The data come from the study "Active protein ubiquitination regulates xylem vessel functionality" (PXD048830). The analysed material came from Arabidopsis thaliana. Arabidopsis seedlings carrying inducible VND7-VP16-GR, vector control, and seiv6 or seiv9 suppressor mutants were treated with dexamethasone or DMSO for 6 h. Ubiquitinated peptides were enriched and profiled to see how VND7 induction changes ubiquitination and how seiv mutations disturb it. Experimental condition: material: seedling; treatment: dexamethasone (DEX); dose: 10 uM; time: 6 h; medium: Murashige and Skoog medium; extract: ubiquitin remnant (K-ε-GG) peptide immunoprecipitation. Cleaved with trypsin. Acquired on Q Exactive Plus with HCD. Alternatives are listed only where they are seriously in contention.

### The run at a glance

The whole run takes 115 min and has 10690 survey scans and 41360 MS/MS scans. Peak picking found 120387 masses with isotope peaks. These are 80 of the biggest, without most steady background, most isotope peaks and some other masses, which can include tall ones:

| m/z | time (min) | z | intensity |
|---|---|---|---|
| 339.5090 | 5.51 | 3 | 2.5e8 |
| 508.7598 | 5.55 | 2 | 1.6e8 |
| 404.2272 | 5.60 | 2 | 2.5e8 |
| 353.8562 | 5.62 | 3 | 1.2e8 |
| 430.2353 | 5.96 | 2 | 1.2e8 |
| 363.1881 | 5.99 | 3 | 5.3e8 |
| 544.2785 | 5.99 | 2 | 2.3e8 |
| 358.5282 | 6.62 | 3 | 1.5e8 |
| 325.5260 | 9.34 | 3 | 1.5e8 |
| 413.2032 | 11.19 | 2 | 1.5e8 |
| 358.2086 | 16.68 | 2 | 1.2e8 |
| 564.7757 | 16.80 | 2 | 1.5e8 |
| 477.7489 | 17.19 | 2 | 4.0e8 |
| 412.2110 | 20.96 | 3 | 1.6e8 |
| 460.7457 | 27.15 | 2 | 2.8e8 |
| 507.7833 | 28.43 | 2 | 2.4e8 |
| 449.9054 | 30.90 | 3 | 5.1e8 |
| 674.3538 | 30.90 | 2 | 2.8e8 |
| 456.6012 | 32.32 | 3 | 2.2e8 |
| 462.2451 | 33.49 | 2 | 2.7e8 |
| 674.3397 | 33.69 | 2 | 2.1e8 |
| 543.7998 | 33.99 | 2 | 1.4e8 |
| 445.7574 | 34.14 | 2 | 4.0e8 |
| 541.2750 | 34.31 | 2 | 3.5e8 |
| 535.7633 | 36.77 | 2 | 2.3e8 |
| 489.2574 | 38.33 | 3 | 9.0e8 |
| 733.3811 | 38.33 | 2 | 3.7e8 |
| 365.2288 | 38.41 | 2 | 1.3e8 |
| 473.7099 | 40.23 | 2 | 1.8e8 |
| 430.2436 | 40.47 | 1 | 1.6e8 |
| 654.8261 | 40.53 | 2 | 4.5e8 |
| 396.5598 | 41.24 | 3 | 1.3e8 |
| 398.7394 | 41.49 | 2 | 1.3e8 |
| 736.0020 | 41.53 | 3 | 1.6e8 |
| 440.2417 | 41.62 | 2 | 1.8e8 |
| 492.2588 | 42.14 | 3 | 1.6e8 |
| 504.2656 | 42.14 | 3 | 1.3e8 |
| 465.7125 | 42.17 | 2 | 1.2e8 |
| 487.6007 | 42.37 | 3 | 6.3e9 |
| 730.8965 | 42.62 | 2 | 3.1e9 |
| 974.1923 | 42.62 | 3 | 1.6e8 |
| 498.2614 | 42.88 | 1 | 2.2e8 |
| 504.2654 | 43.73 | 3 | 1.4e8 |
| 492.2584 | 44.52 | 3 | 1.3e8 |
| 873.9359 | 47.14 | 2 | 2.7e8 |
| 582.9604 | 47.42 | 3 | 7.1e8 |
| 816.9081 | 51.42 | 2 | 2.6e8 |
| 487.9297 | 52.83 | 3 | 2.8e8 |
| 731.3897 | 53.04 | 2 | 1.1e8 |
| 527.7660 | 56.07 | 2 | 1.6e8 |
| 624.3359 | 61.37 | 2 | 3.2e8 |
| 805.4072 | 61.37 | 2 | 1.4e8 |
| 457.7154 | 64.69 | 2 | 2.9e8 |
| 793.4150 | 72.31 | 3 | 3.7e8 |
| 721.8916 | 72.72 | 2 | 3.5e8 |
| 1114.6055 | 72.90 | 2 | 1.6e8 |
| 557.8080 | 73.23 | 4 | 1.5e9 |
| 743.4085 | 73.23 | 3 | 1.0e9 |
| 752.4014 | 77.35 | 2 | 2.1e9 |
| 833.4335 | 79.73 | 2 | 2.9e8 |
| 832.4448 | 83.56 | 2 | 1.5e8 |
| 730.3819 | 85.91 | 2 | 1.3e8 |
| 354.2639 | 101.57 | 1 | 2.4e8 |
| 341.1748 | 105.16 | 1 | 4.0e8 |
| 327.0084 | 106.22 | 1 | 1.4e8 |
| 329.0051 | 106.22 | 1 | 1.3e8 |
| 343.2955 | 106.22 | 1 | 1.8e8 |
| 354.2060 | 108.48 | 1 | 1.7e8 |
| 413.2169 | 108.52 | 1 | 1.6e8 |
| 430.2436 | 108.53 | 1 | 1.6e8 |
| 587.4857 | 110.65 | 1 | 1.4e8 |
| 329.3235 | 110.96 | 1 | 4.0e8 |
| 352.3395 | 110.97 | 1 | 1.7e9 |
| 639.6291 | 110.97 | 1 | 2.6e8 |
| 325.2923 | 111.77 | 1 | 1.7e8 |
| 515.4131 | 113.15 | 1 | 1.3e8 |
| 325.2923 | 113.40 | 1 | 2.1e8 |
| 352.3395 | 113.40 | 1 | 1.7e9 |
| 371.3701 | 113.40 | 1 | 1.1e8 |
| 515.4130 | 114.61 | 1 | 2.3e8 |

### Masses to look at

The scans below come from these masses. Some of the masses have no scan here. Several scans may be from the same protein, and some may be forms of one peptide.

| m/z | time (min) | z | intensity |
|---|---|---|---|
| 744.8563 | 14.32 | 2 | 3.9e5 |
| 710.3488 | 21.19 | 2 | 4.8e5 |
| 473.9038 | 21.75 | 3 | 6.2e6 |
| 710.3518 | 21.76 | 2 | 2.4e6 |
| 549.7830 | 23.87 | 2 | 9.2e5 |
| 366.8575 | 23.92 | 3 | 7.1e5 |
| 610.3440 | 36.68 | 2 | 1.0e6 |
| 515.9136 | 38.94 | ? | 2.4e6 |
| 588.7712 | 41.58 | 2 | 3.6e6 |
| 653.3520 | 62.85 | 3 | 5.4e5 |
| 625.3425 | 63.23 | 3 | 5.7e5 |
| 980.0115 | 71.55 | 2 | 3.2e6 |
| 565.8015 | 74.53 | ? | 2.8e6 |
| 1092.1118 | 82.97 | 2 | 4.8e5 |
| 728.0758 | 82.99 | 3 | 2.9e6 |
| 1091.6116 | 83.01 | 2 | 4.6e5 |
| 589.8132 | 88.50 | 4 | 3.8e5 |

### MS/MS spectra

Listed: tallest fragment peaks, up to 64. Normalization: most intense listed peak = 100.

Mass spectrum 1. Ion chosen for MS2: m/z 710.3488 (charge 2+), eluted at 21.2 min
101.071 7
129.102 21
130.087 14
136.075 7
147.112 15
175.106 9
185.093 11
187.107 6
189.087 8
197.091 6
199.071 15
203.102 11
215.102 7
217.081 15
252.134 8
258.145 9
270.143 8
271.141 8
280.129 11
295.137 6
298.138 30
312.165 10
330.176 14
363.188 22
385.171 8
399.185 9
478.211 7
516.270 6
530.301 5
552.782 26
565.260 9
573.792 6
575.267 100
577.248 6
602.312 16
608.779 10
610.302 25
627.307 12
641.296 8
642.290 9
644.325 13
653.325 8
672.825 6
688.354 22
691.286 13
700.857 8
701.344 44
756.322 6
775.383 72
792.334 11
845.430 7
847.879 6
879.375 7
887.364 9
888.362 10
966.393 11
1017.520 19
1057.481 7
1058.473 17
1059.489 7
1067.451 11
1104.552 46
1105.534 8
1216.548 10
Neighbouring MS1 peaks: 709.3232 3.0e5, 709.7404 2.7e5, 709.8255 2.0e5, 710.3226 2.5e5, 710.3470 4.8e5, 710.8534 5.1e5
Identified fragments: 129.10 is y1-H2O, 130.09 is y1-NH3, 147.11 is y1, 187.11 is internal SV, 189.09 is a2, 199.07 is b2-H2O, 217.08 is b2, 258.15 is y2-H2O, 298.14 is b3-H2O, 312.17 is internal SK[+114.0429]-H2O, 330.18 is internal SK[+114.0429], 363.19 is y3, 385.17 is b4-H2O, 478.21 is y4, 552.78 is y9²⁺, 575.27 is y5, 602.31 is y10²⁺, 627.31 is b5-H2O, 688.35 is y6, 701.34 is parent-H2O²⁺, 775.38 is y7, 845.43 is b7, 1017.52 is y8, 1104.55 is y9
Interpretation: ESVSK[+114.0429]SLPDSEK
How sure: 99%
From: Glutathione S-transferase U20 (GSTU20, Q8L7C9)

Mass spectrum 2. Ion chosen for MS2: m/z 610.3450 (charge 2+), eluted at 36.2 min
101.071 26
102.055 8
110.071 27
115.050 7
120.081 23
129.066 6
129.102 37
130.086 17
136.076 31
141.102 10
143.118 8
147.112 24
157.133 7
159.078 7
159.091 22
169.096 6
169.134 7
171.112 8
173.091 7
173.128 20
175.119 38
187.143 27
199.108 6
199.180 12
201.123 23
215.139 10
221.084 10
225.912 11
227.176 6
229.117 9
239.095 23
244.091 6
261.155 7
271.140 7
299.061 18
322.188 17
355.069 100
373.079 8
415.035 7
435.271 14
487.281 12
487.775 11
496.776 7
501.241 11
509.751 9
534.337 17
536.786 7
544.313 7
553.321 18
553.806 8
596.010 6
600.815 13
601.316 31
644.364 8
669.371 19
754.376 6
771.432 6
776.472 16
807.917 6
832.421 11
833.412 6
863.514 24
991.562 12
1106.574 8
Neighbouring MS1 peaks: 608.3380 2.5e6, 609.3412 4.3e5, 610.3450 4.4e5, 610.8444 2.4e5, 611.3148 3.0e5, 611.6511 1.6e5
Identified fragments: 101.07 is immonium Q, 120.08 is immonium F, 175.12 is y1, 201.12 is a2, 229.12 is b2, 322.19 is y2, 435.27 is y3, 487.28 is y7-H2O²⁺, 487.78 is y7-NH3²⁺, 534.34 is y4, 553.81 is y8²⁺, 776.47 is y5, 863.51 is y6, 991.56 is y7, 1106.57 is y8
Interpretation: LDQSK[+114.0429]VIFR
How sure: 99%
From: DNA-directed RNA polymerase subunit (AXX17_At3g52240, A0A178V7U2)

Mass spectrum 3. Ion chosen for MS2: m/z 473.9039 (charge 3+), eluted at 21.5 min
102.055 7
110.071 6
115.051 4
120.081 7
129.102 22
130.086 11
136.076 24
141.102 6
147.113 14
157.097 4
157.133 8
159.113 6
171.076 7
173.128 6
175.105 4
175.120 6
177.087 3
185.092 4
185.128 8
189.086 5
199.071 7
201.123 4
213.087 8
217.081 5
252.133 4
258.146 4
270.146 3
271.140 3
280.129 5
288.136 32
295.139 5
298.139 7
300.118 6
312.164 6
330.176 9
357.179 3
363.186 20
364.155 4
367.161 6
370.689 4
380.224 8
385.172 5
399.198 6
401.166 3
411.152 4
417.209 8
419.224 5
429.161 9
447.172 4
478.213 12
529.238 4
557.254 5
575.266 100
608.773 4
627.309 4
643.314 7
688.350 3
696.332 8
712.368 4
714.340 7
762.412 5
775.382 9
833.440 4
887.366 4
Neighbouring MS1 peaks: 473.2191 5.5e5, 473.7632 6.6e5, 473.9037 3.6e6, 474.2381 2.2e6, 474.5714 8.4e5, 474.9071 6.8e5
Same neutral mass as scan 1, in a different charge state and at about the same time. The peaks in common include that scan's b2, y1, y3, y4, y5, y6 and y7.
Identified fragments: 102.06 is a1, 129.10 is y1-H2O, 130.09 is y1-NH3, 147.11 is y1, 173.13 is internal SL-CO, 185.09 is internal PD-CO, 189.09 is a2, 199.07 is b2-H2O, 201.12 is internal SL, 213.09 is internal PD, 217.08 is b2, 258.15 is y2-H2O, 288.14 is y5²⁺, 298.14 is b3-H2O, 300.12 is internal PDS, 312.16 is internal SK[+114.0429]-H2O, 330.18 is internal SK[+114.0429], 363.19 is y3, 385.17 is b4-H2O, 399.20 is internal SK[+114.0429]S-H2O, 417.21 is internal SK[+114.0429]S, 429.16 is internal PDSE, 478.21 is y4, 557.25 is y5-H2O, 575.27 is y5, 627.31 is b5-H2O, 688.35 is y6, 714.34 is b6-H2O, 775.38 is y7
Interpretation: ESVSK[+114.0429]SLPDSEK
How sure: 99%
From: Glutathione S-transferase U20 (GSTU20, Q8L7C9)

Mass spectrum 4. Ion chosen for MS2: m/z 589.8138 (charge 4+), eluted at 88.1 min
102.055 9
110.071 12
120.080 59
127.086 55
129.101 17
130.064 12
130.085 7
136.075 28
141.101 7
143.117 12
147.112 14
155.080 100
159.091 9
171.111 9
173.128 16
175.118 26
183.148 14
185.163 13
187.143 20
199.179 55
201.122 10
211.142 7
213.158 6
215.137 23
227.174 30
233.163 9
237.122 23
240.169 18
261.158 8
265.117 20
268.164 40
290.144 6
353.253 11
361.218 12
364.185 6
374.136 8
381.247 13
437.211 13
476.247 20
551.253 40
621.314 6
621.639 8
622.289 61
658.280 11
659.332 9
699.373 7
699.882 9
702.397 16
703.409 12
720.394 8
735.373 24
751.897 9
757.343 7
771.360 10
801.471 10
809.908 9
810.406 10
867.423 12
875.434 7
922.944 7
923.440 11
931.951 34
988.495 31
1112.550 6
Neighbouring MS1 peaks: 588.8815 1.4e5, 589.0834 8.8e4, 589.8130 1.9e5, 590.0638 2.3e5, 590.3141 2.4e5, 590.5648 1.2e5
Identified fragments: 102.06 is immonium E, 110.07 is immonium H, 120.08 is immonium F, 127.09 is a2, 136.08 is immonium Y, 155.08 is b2, 175.12 is y1, 183.15 is internal PI-CO, 185.16 is internal LV-CO, 199.18 is internal IL-CO, 211.14 is internal PI, 213.16 is internal LV, 227.17 is internal IL, 240.17 is a3, 268.16 is b3, 290.14 is y2, 353.25 is a4, 381.25 is b4, 437.21 is y3, 551.25 is y4, 621.64 is y14³⁺, 622.29 is y5, 659.33 is y15³⁺, 720.39 is b7-H2O, 735.37 is y6, 809.91 is y12²⁺, 810.41 is y12²⁺ iso1, 867.42 is y13²⁺, 922.94 is y14-H2O²⁺, 923.44 is y14-NH3²⁺, 931.95 is y14²⁺, 988.50 is y15²⁺
Interpretation: GPILLEDYHLVEK[+114.0429]LANFDR
How sure: 99%
From: Catalase-2 (CAT2, P25819)

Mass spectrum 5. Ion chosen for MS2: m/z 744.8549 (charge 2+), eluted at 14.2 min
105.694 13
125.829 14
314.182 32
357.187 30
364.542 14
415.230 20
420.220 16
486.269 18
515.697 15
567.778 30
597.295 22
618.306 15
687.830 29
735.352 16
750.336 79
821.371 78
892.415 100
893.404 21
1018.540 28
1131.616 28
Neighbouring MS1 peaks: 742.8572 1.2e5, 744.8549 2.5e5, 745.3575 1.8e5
Identified fragments: 314.18 is internal K[+114.0429]A, 415.23 is internal ATK[+114.0429], 420.22 is y4, 486.27 is internal AATK[+114.0429], 567.78 is y11²⁺, 597.30 is b5, 618.31 is y12²⁺, 750.34 is y8, 821.37 is y9, 892.42 is y10
Interpretation: [-17.0265]-QAATK[+114.0429]AAGASDSGTR
How sure: 90%
From: hypothetical protein (At3g04470, A0A384KM82)

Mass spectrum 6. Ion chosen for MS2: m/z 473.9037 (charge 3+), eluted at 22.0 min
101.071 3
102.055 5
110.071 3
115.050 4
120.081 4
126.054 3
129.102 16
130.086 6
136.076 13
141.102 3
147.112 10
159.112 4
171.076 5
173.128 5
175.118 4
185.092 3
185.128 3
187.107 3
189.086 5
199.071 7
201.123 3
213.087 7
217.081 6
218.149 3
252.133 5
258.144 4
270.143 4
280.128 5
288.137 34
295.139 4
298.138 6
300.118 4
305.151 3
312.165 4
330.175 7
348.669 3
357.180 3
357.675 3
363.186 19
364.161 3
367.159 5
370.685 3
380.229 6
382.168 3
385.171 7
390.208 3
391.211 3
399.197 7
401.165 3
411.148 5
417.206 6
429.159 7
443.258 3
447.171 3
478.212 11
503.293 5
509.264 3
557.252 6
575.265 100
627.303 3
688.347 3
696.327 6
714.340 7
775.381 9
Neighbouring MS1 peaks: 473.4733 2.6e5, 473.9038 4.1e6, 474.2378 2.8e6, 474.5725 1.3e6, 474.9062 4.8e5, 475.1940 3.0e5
The same precursor as scan 3. Shared peaks include scan 3's b2, y1, y3, y4, y5, y5²⁺, y6 and y7.
Identified fragments: 102.06 is a1, 129.10 is y1-H2O, 130.09 is y1-NH3, 147.11 is y1, 159.11 is internal SV-CO, 173.13 is internal SL-CO, 185.09 is internal PD-CO, 187.11 is internal SV, 189.09 is a2, 199.07 is b2-H2O, 201.12 is internal SL, 213.09 is internal PD, 217.08 is b2, 258.14 is y2-H2O, 288.14 is y5²⁺, 298.14 is b3-H2O, 300.12 is internal PDS, 312.17 is internal SK[+114.0429]-H2O, 330.18 is internal SK[+114.0429], 357.68 is b6-H2O²⁺, 363.19 is y3, 385.17 is b4-H2O, 399.20 is internal SK[+114.0429]S-H2O, 417.21 is internal SK[+114.0429]S, 429.16 is internal PDSE, 443.26 is internal K[+114.0429]SL, 478.21 is y4, 509.26 is y8²⁺, 557.25 is y5-H2O, 575.27 is y5, 627.30 is b5-H2O, 688.35 is y6, 714.34 is b6-H2O, 775.38 is y7
Interpretation: ESVSK[+114.0429]SLPDSEK
How sure: 99%
From: Glutathione S-transferase U20 (GSTU20, Q8L7C9)

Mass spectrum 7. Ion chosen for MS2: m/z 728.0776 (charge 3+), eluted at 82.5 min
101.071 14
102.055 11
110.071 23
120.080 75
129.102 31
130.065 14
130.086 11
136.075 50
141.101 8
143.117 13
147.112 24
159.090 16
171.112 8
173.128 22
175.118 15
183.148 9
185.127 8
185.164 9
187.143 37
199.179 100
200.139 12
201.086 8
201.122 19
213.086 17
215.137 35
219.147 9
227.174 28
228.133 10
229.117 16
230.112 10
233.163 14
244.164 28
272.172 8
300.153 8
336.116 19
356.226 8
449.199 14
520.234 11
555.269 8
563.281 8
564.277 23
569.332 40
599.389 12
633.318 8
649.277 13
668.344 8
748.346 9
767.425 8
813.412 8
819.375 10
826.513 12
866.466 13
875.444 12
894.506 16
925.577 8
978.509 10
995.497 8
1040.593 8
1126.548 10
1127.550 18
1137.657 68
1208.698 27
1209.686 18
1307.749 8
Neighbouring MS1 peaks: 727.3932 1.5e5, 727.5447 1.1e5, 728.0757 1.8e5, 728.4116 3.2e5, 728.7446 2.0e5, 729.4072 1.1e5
Identified fragments: 102.06 is immonium E, 129.10 is y1-H2O, 130.09 is y1-NH3, 136.08 is immonium Y, 147.11 is y1, 199.18 is a2, 227.17 is b2, 244.16 is y2, 300.15 is internal AEV, 336.12 is internal DGY, 449.20 is internal IDGY, 569.33 is y9²⁺, 599.39 is y4, 826.51 is y6, 875.44 is b8, 925.58 is y7, 978.51 is y17²⁺, 1040.59 is y8, 1137.66 is y9, 1208.70 is y10, 1307.75 is y11
Interpretation: LIDGYLAEVAPDVNLK[+114.0429]LPK
How sure: 99%
From: BTB/POZ domain-containing protein At1g30440 (At1g30440, Q9S9Q9)

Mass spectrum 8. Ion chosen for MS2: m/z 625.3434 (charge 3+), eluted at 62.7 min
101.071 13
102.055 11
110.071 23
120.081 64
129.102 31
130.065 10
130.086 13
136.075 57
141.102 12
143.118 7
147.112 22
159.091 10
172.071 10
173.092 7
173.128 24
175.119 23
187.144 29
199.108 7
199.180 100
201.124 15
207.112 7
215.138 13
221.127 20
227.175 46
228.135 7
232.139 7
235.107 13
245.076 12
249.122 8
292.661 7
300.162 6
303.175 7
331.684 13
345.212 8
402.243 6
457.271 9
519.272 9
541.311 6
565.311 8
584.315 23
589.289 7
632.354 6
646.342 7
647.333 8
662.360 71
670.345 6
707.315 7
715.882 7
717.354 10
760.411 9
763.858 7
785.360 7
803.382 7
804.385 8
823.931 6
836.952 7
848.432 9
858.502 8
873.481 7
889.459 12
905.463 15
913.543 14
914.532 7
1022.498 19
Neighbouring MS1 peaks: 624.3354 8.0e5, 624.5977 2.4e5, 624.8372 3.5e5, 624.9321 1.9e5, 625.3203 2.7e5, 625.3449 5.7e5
Identified fragments: none
Interpretation: none found

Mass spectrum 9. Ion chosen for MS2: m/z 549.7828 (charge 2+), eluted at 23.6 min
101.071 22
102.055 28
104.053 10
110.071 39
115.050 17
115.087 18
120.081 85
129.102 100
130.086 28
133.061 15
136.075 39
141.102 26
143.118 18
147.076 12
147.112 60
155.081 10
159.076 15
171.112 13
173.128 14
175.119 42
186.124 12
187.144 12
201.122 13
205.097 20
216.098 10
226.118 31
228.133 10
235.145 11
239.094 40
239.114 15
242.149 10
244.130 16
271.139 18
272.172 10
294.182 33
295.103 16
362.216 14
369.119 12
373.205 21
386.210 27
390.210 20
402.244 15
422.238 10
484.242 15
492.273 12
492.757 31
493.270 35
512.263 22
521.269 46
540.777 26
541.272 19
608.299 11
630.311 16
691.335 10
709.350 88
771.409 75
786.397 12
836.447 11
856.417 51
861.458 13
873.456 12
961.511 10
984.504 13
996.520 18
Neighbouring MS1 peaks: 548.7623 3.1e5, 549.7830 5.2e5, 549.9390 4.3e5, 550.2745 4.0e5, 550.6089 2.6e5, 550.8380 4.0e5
Identified fragments: 101.07 is immonium Q, 120.08 is immonium F, 129.10 is y1-H2O, 130.09 is y1-NH3, 147.11 is y1, 294.18 is y2, 362.22 is a2, 390.21 is b2, 422.24 is y3, 493.27 is y4, 540.78 is parent-H2O²⁺, 541.27 is parent-NH3²⁺, 608.30 is y5, 691.34 is y6-H2O, 709.35 is y6, 856.42 is y7
Interpretation: K[+114.0429]FTDAQFK
How sure: 99%
From: Glutathione S-transferase U20 (GSTU20, Q8L7C9)

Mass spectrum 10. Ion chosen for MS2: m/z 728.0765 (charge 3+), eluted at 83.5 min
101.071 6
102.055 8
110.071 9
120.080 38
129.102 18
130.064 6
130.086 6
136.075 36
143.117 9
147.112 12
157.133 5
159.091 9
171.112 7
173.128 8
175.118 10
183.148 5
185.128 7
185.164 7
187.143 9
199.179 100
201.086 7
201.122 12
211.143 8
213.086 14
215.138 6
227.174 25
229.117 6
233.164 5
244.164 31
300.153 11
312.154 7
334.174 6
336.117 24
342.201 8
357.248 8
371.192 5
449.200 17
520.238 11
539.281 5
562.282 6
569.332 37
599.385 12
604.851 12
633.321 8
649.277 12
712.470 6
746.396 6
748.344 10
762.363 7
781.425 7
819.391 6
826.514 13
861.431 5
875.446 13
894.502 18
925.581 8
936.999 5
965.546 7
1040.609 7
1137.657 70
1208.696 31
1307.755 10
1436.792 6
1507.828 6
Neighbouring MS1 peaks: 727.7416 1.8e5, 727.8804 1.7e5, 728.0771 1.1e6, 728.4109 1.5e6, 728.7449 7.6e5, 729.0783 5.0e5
Same precursor as scan 7. Shared peaks include that scan's y4, y6, y7, y8, y9, y9²⁺, y10 and y11.
Identified fragments: 102.06 is immonium E, 129.10 is y1-H2O, 130.09 is y1-NH3, 136.08 is immonium Y, 143.12 is internal VA-CO, 147.11 is y1, 157.13 is internal LA-CO, 171.11 is internal VA, 183.15 is internal LP-CO, 185.13 is internal LA, 199.18 is a2, 201.09 is internal AE, 201.12 is internal ID-CO, 211.14 is internal LP, 213.09 is internal PD, 227.17 is b2, 229.12 is internal ID, 244.16 is y2, 300.15 is internal AEV, 312.15 is internal PDV, 334.17 is internal GYL, 336.12 is internal DGY, 342.20 is b3, 357.25 is y3, 371.19 is internal AEVA, 449.20 is internal IDGY, 539.28 is internal PDVNL, 562.28 is b5, 569.33 is y9²⁺, 599.39 is y4, 604.85 is y10²⁺, 712.47 is y5, 746.40 is b7, 826.51 is y6, 875.45 is b8, 925.58 is y7, 1040.61 is y8, 1137.66 is y9, 1208.70 is y10, 1307.76 is y11, 1436.79 is y12, 1507.83 is y13
Interpretation: LIDGYLAEVAPDVNLK[+114.0429]LPK
How sure: 99%
From: BTB/POZ domain-containing protein At1g30440 (At1g30440, Q9S9Q9)

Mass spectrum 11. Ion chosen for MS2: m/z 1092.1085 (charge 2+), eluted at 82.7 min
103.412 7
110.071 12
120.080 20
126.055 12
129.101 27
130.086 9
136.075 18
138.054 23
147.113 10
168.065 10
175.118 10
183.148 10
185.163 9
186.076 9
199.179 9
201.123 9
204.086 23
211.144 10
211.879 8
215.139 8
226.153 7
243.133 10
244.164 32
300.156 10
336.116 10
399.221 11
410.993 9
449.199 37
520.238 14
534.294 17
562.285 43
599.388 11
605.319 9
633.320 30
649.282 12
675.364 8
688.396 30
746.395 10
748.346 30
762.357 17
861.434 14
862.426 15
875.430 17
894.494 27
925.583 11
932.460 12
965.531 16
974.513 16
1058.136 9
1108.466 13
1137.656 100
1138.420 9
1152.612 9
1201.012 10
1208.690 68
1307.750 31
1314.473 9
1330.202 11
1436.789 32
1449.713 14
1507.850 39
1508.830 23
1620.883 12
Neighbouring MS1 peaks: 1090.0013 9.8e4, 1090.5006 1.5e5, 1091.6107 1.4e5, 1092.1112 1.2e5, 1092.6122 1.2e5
Identified fragments: 129.10 is y1-H2O, 130.09 is y1-NH3, 136.08 is immonium Y, 147.11 is y1, 183.15 is internal LP-CO, 199.18 is a2, 211.14 is internal LP, 226.15 is y2-H2O, 244.16 is y2, 300.16 is internal AEV, 336.12 is internal DGY, 399.22 is b4, 449.20 is internal IDGY, 562.29 is b5, 599.39 is y4, 675.36 is b6, 746.40 is b7, 875.43 is b8, 925.58 is y7, 974.51 is b9, 1137.66 is y9, 1208.69 is y10, 1307.75 is y11, 1436.79 is y12, 1507.85 is y13
Interpretation: LIDGYLAEVAPDVNLK[+114.0429]LPK with an M+1 precursor
How sure: 99%
From: BTB/POZ domain-containing protein At1g30440 (At1g30440, Q9S9Q9)

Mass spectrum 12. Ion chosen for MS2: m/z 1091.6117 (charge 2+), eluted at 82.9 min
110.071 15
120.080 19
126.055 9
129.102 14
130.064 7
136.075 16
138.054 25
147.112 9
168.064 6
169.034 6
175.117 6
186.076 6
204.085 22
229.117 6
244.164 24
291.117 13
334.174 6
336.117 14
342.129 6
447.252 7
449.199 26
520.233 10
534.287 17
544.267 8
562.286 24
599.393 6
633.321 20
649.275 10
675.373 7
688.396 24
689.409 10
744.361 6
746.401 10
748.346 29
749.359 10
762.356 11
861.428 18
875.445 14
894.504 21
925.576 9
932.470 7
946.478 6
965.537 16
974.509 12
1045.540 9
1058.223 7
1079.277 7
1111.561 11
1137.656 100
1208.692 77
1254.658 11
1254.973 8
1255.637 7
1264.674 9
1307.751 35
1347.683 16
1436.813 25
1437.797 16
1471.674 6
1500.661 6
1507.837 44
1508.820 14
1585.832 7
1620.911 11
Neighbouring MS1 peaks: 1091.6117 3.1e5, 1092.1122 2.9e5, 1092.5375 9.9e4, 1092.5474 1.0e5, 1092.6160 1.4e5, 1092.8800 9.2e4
Same neutral mass as scan 10, in a different charge state. Shared peaks include scan 10's y2, y4, y7, y9, y10, y11, y12 and y13.
Identified fragments: 129.10 is y1-H2O, 136.08 is immonium Y, 147.11 is y1, 229.12 is internal ID, 244.16 is y2, 334.17 is internal GYL, 336.12 is internal DGY, 449.20 is internal IDGY, 534.29 is a5, 544.27 is b5-H2O, 562.29 is b5, 599.39 is y4, 675.37 is b6, 746.40 is b7, 875.45 is b8, 925.58 is y7, 974.51 is b9, 1045.54 is b10, 1137.66 is y9, 1208.69 is y10, 1307.75 is y11, 1436.81 is y12, 1507.84 is y13, 1620.91 is y14
Interpretation: LIDGYLAEVAPDVNLK[+114.0429]LPK
How sure: 99%
From: BTB/POZ domain-containing protein At1g30440 (At1g30440, Q9S9Q9)

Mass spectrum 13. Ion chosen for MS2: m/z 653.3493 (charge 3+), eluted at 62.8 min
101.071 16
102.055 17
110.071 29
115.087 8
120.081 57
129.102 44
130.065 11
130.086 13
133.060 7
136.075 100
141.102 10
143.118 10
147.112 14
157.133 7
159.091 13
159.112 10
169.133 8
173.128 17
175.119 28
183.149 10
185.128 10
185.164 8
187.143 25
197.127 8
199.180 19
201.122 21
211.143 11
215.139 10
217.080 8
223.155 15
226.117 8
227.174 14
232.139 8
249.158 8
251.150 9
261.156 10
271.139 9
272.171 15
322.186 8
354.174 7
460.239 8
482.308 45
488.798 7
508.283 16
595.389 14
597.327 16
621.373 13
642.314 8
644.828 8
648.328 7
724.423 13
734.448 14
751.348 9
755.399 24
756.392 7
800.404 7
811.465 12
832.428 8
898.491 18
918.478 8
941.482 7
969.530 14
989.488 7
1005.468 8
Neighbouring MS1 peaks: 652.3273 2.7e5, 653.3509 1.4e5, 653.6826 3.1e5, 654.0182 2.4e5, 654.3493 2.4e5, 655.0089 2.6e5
Identified fragments: 101.07 is immonium Q, 102.06 is immonium E, 136.08 is immonium Y, 175.12 is y1, 271.14 is internal AAQ, 272.17 is y2, 482.31 is y4, 595.39 is y5, 724.42 is y6, 755.40 is b6, 811.47 is y7, 898.49 is y8, 918.48 is b7, 969.53 is y9, 989.49 is b8
Interpretation: LK[+114.0429]AAQEYAASSELPIPR
How sure: 99%
From: DNA-directed RNA polymerase subunit (AXX17_At3g52240, A0A178V7U2)

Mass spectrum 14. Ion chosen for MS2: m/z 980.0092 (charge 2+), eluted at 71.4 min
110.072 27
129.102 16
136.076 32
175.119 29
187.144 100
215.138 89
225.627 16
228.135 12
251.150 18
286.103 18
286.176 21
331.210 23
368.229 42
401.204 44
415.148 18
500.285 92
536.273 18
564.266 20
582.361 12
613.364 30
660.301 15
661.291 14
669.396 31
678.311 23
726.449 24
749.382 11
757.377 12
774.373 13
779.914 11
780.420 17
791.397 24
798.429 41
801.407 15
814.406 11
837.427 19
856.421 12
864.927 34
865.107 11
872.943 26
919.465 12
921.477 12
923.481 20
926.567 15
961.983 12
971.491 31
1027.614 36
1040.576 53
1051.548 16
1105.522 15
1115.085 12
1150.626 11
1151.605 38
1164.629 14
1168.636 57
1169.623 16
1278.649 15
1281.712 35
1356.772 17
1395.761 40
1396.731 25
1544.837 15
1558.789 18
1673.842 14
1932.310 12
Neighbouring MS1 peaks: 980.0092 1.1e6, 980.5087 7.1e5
Identified fragments: 175.12 is y1, 286.10 is b3, 415.15 is b4, 500.29 is y4, 613.36 is y5, 726.45 is y6, 921.48 is y16-H2O²⁺, 926.57 is y8, 971.49 is parent-NH3²⁺, 1027.61 is y9, 1356.77 is y11
Interpretation: [+42.0106]-GDAESTSK[+114.0429]TSLLLPVER
How sure: 99%
From: Protein DETOXIFICATION 13 (DTX13, Q94AL1)

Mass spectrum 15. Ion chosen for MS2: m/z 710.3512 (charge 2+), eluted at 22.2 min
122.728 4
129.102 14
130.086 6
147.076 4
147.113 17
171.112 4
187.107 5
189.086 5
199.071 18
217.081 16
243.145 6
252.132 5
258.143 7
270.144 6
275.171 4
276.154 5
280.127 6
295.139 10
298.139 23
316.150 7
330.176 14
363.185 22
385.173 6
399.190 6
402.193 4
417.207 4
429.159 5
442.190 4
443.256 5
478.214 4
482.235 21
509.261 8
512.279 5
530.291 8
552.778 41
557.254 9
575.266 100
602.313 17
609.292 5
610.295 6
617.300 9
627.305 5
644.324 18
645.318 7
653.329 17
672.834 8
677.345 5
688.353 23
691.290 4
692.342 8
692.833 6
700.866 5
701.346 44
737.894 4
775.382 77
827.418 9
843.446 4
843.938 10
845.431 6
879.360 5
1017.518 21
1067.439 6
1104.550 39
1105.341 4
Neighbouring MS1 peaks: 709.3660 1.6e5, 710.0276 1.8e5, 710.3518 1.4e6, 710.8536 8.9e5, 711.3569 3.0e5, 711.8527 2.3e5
Same neutral mass as scan 6, at another charge and at about the same time. Shared peaks include scan 6's b2, y1, y3, y4, y5, y6, y7 and y8²⁺.
Identified fragments: 129.10 is y1-H2O, 130.09 is y1-NH3, 147.11 is y1, 187.11 is internal SV, 189.09 is a2, 199.07 is b2-H2O, 217.08 is b2, 258.14 is y2-H2O, 276.15 is y2, 298.14 is b3-H2O, 316.15 is b3, 330.18 is internal SK[+114.0429], 363.19 is y3, 385.17 is b4-H2O, 417.21 is internal SK[+114.0429]S, 429.16 is internal PDSE, 478.21 is y4, 509.26 is y8²⁺, 530.29 is internal SK[+114.0429]SL, 552.78 is y9²⁺, 557.25 is y5-H2O, 575.27 is y5, 602.31 is y10²⁺, 627.31 is b5-H2O, 645.32 is b5, 688.35 is y6, 701.35 is parent-H2O²⁺, 775.38 is y7, 827.42 is b7-H2O, 845.43 is b7, 1017.52 is y8, 1104.55 is y9
Interpretation: ESVSK[+114.0429]SLPDSEK
How sure: 99%
From: Glutathione S-transferase U20 (GSTU20, Q8L7C9)

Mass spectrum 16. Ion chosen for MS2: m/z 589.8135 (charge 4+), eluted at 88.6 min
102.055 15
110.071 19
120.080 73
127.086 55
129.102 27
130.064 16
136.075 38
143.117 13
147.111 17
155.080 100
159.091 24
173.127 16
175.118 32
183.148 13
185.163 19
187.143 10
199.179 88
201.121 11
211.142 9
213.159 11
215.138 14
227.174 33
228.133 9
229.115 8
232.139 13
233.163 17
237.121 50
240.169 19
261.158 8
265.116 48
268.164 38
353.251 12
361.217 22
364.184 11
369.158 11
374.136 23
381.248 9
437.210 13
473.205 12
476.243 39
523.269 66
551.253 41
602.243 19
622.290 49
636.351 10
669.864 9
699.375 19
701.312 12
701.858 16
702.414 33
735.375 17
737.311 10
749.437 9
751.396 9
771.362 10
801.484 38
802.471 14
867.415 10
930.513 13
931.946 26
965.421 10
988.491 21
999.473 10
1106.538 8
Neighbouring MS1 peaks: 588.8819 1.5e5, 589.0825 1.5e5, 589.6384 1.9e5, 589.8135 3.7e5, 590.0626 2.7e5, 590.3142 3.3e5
Same precursor as scan 4. The peaks in common include that scan's b4, y1, y3, y4, y5, y6, y14²⁺ and y15²⁺.
Identified fragments: 102.06 is immonium E, 110.07 is immonium H, 120.08 is immonium F, 127.09 is a2, 136.08 is immonium Y, 155.08 is b2, 175.12 is y1, 240.17 is a3, 268.16 is b3, 353.25 is a4, 381.25 is b4, 437.21 is y3, 551.25 is y4, 622.29 is y5, 735.38 is y6, 931.95 is y14²⁺, 988.49 is y15²⁺
Interpretation: GPILLEDYHLVEK[+114.0429]LANFDR
How sure: 99%
From: Catalase-2 (CAT2, P25819)

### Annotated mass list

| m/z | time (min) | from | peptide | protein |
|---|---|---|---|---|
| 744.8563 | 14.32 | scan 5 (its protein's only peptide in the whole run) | [-17.0265]-QAATK[+114.0429]AAGASDSGTR | hypothetical protein (A0A384KM82) (rests on one peptide) |
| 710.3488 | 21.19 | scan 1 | ESVSK[+114.0429]SLPDSEK | GSTU20 |
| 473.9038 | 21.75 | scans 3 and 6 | ESVSK[+114.0429]SLPDSEK | GSTU20 |
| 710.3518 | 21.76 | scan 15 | ESVSK[+114.0429]SLPDSEK | GSTU20 |
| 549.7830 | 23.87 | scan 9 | K[+114.0429]FTDAQFK | GSTU20 |
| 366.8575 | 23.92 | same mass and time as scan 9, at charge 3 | K[+114.0429]FTDAQFK | GSTU20 |
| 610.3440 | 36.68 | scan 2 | LDQSK[+114.0429]VIFR | DNA-directed RNA polymerase subunit (A0A178V7U2) |
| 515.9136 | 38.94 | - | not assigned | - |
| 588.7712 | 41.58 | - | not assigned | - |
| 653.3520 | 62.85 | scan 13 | LK[+114.0429]AAQEYAASSELPIPR | DNA-directed RNA polymerase subunit (A0A178V7U2) |
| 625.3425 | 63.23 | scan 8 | not assigned | - |
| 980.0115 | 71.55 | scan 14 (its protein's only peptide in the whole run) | [+42.0106]-GDAESTSK[+114.0429]TSLLLPVER | DTX13 (rests on one peptide) |
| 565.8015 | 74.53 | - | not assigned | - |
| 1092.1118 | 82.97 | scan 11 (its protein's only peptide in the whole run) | LIDGYLAEVAPDVNLK[+114.0429]LPK with an M+1 precursor | At1g30440 (rests on one peptide) |
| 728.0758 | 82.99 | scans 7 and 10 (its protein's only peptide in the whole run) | LIDGYLAEVAPDVNLK[+114.0429]LPK | At1g30440 (rests on one peptide) |
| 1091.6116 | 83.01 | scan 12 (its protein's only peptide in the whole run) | LIDGYLAEVAPDVNLK[+114.0429]LPK | At1g30440 (rests on one peptide) |
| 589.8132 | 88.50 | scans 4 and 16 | GPILLEDYHLVEK[+114.0429]LANFDR | CAT2 |

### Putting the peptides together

- Scans 1, 3, 6, 9 and 15: 2 peptides of Glutathione S-transferase U20 (GSTU20, Q8L7C9). These scans cover residues 105-112 and 193-204 of its 217 residues.
- Scans 2 and 13: 2 peptides of DNA-directed RNA polymerase subunit (AXX17_At3g52240, A0A178V7U2). These scans cover residues 180-196 and 731-739 of its 2011 residues.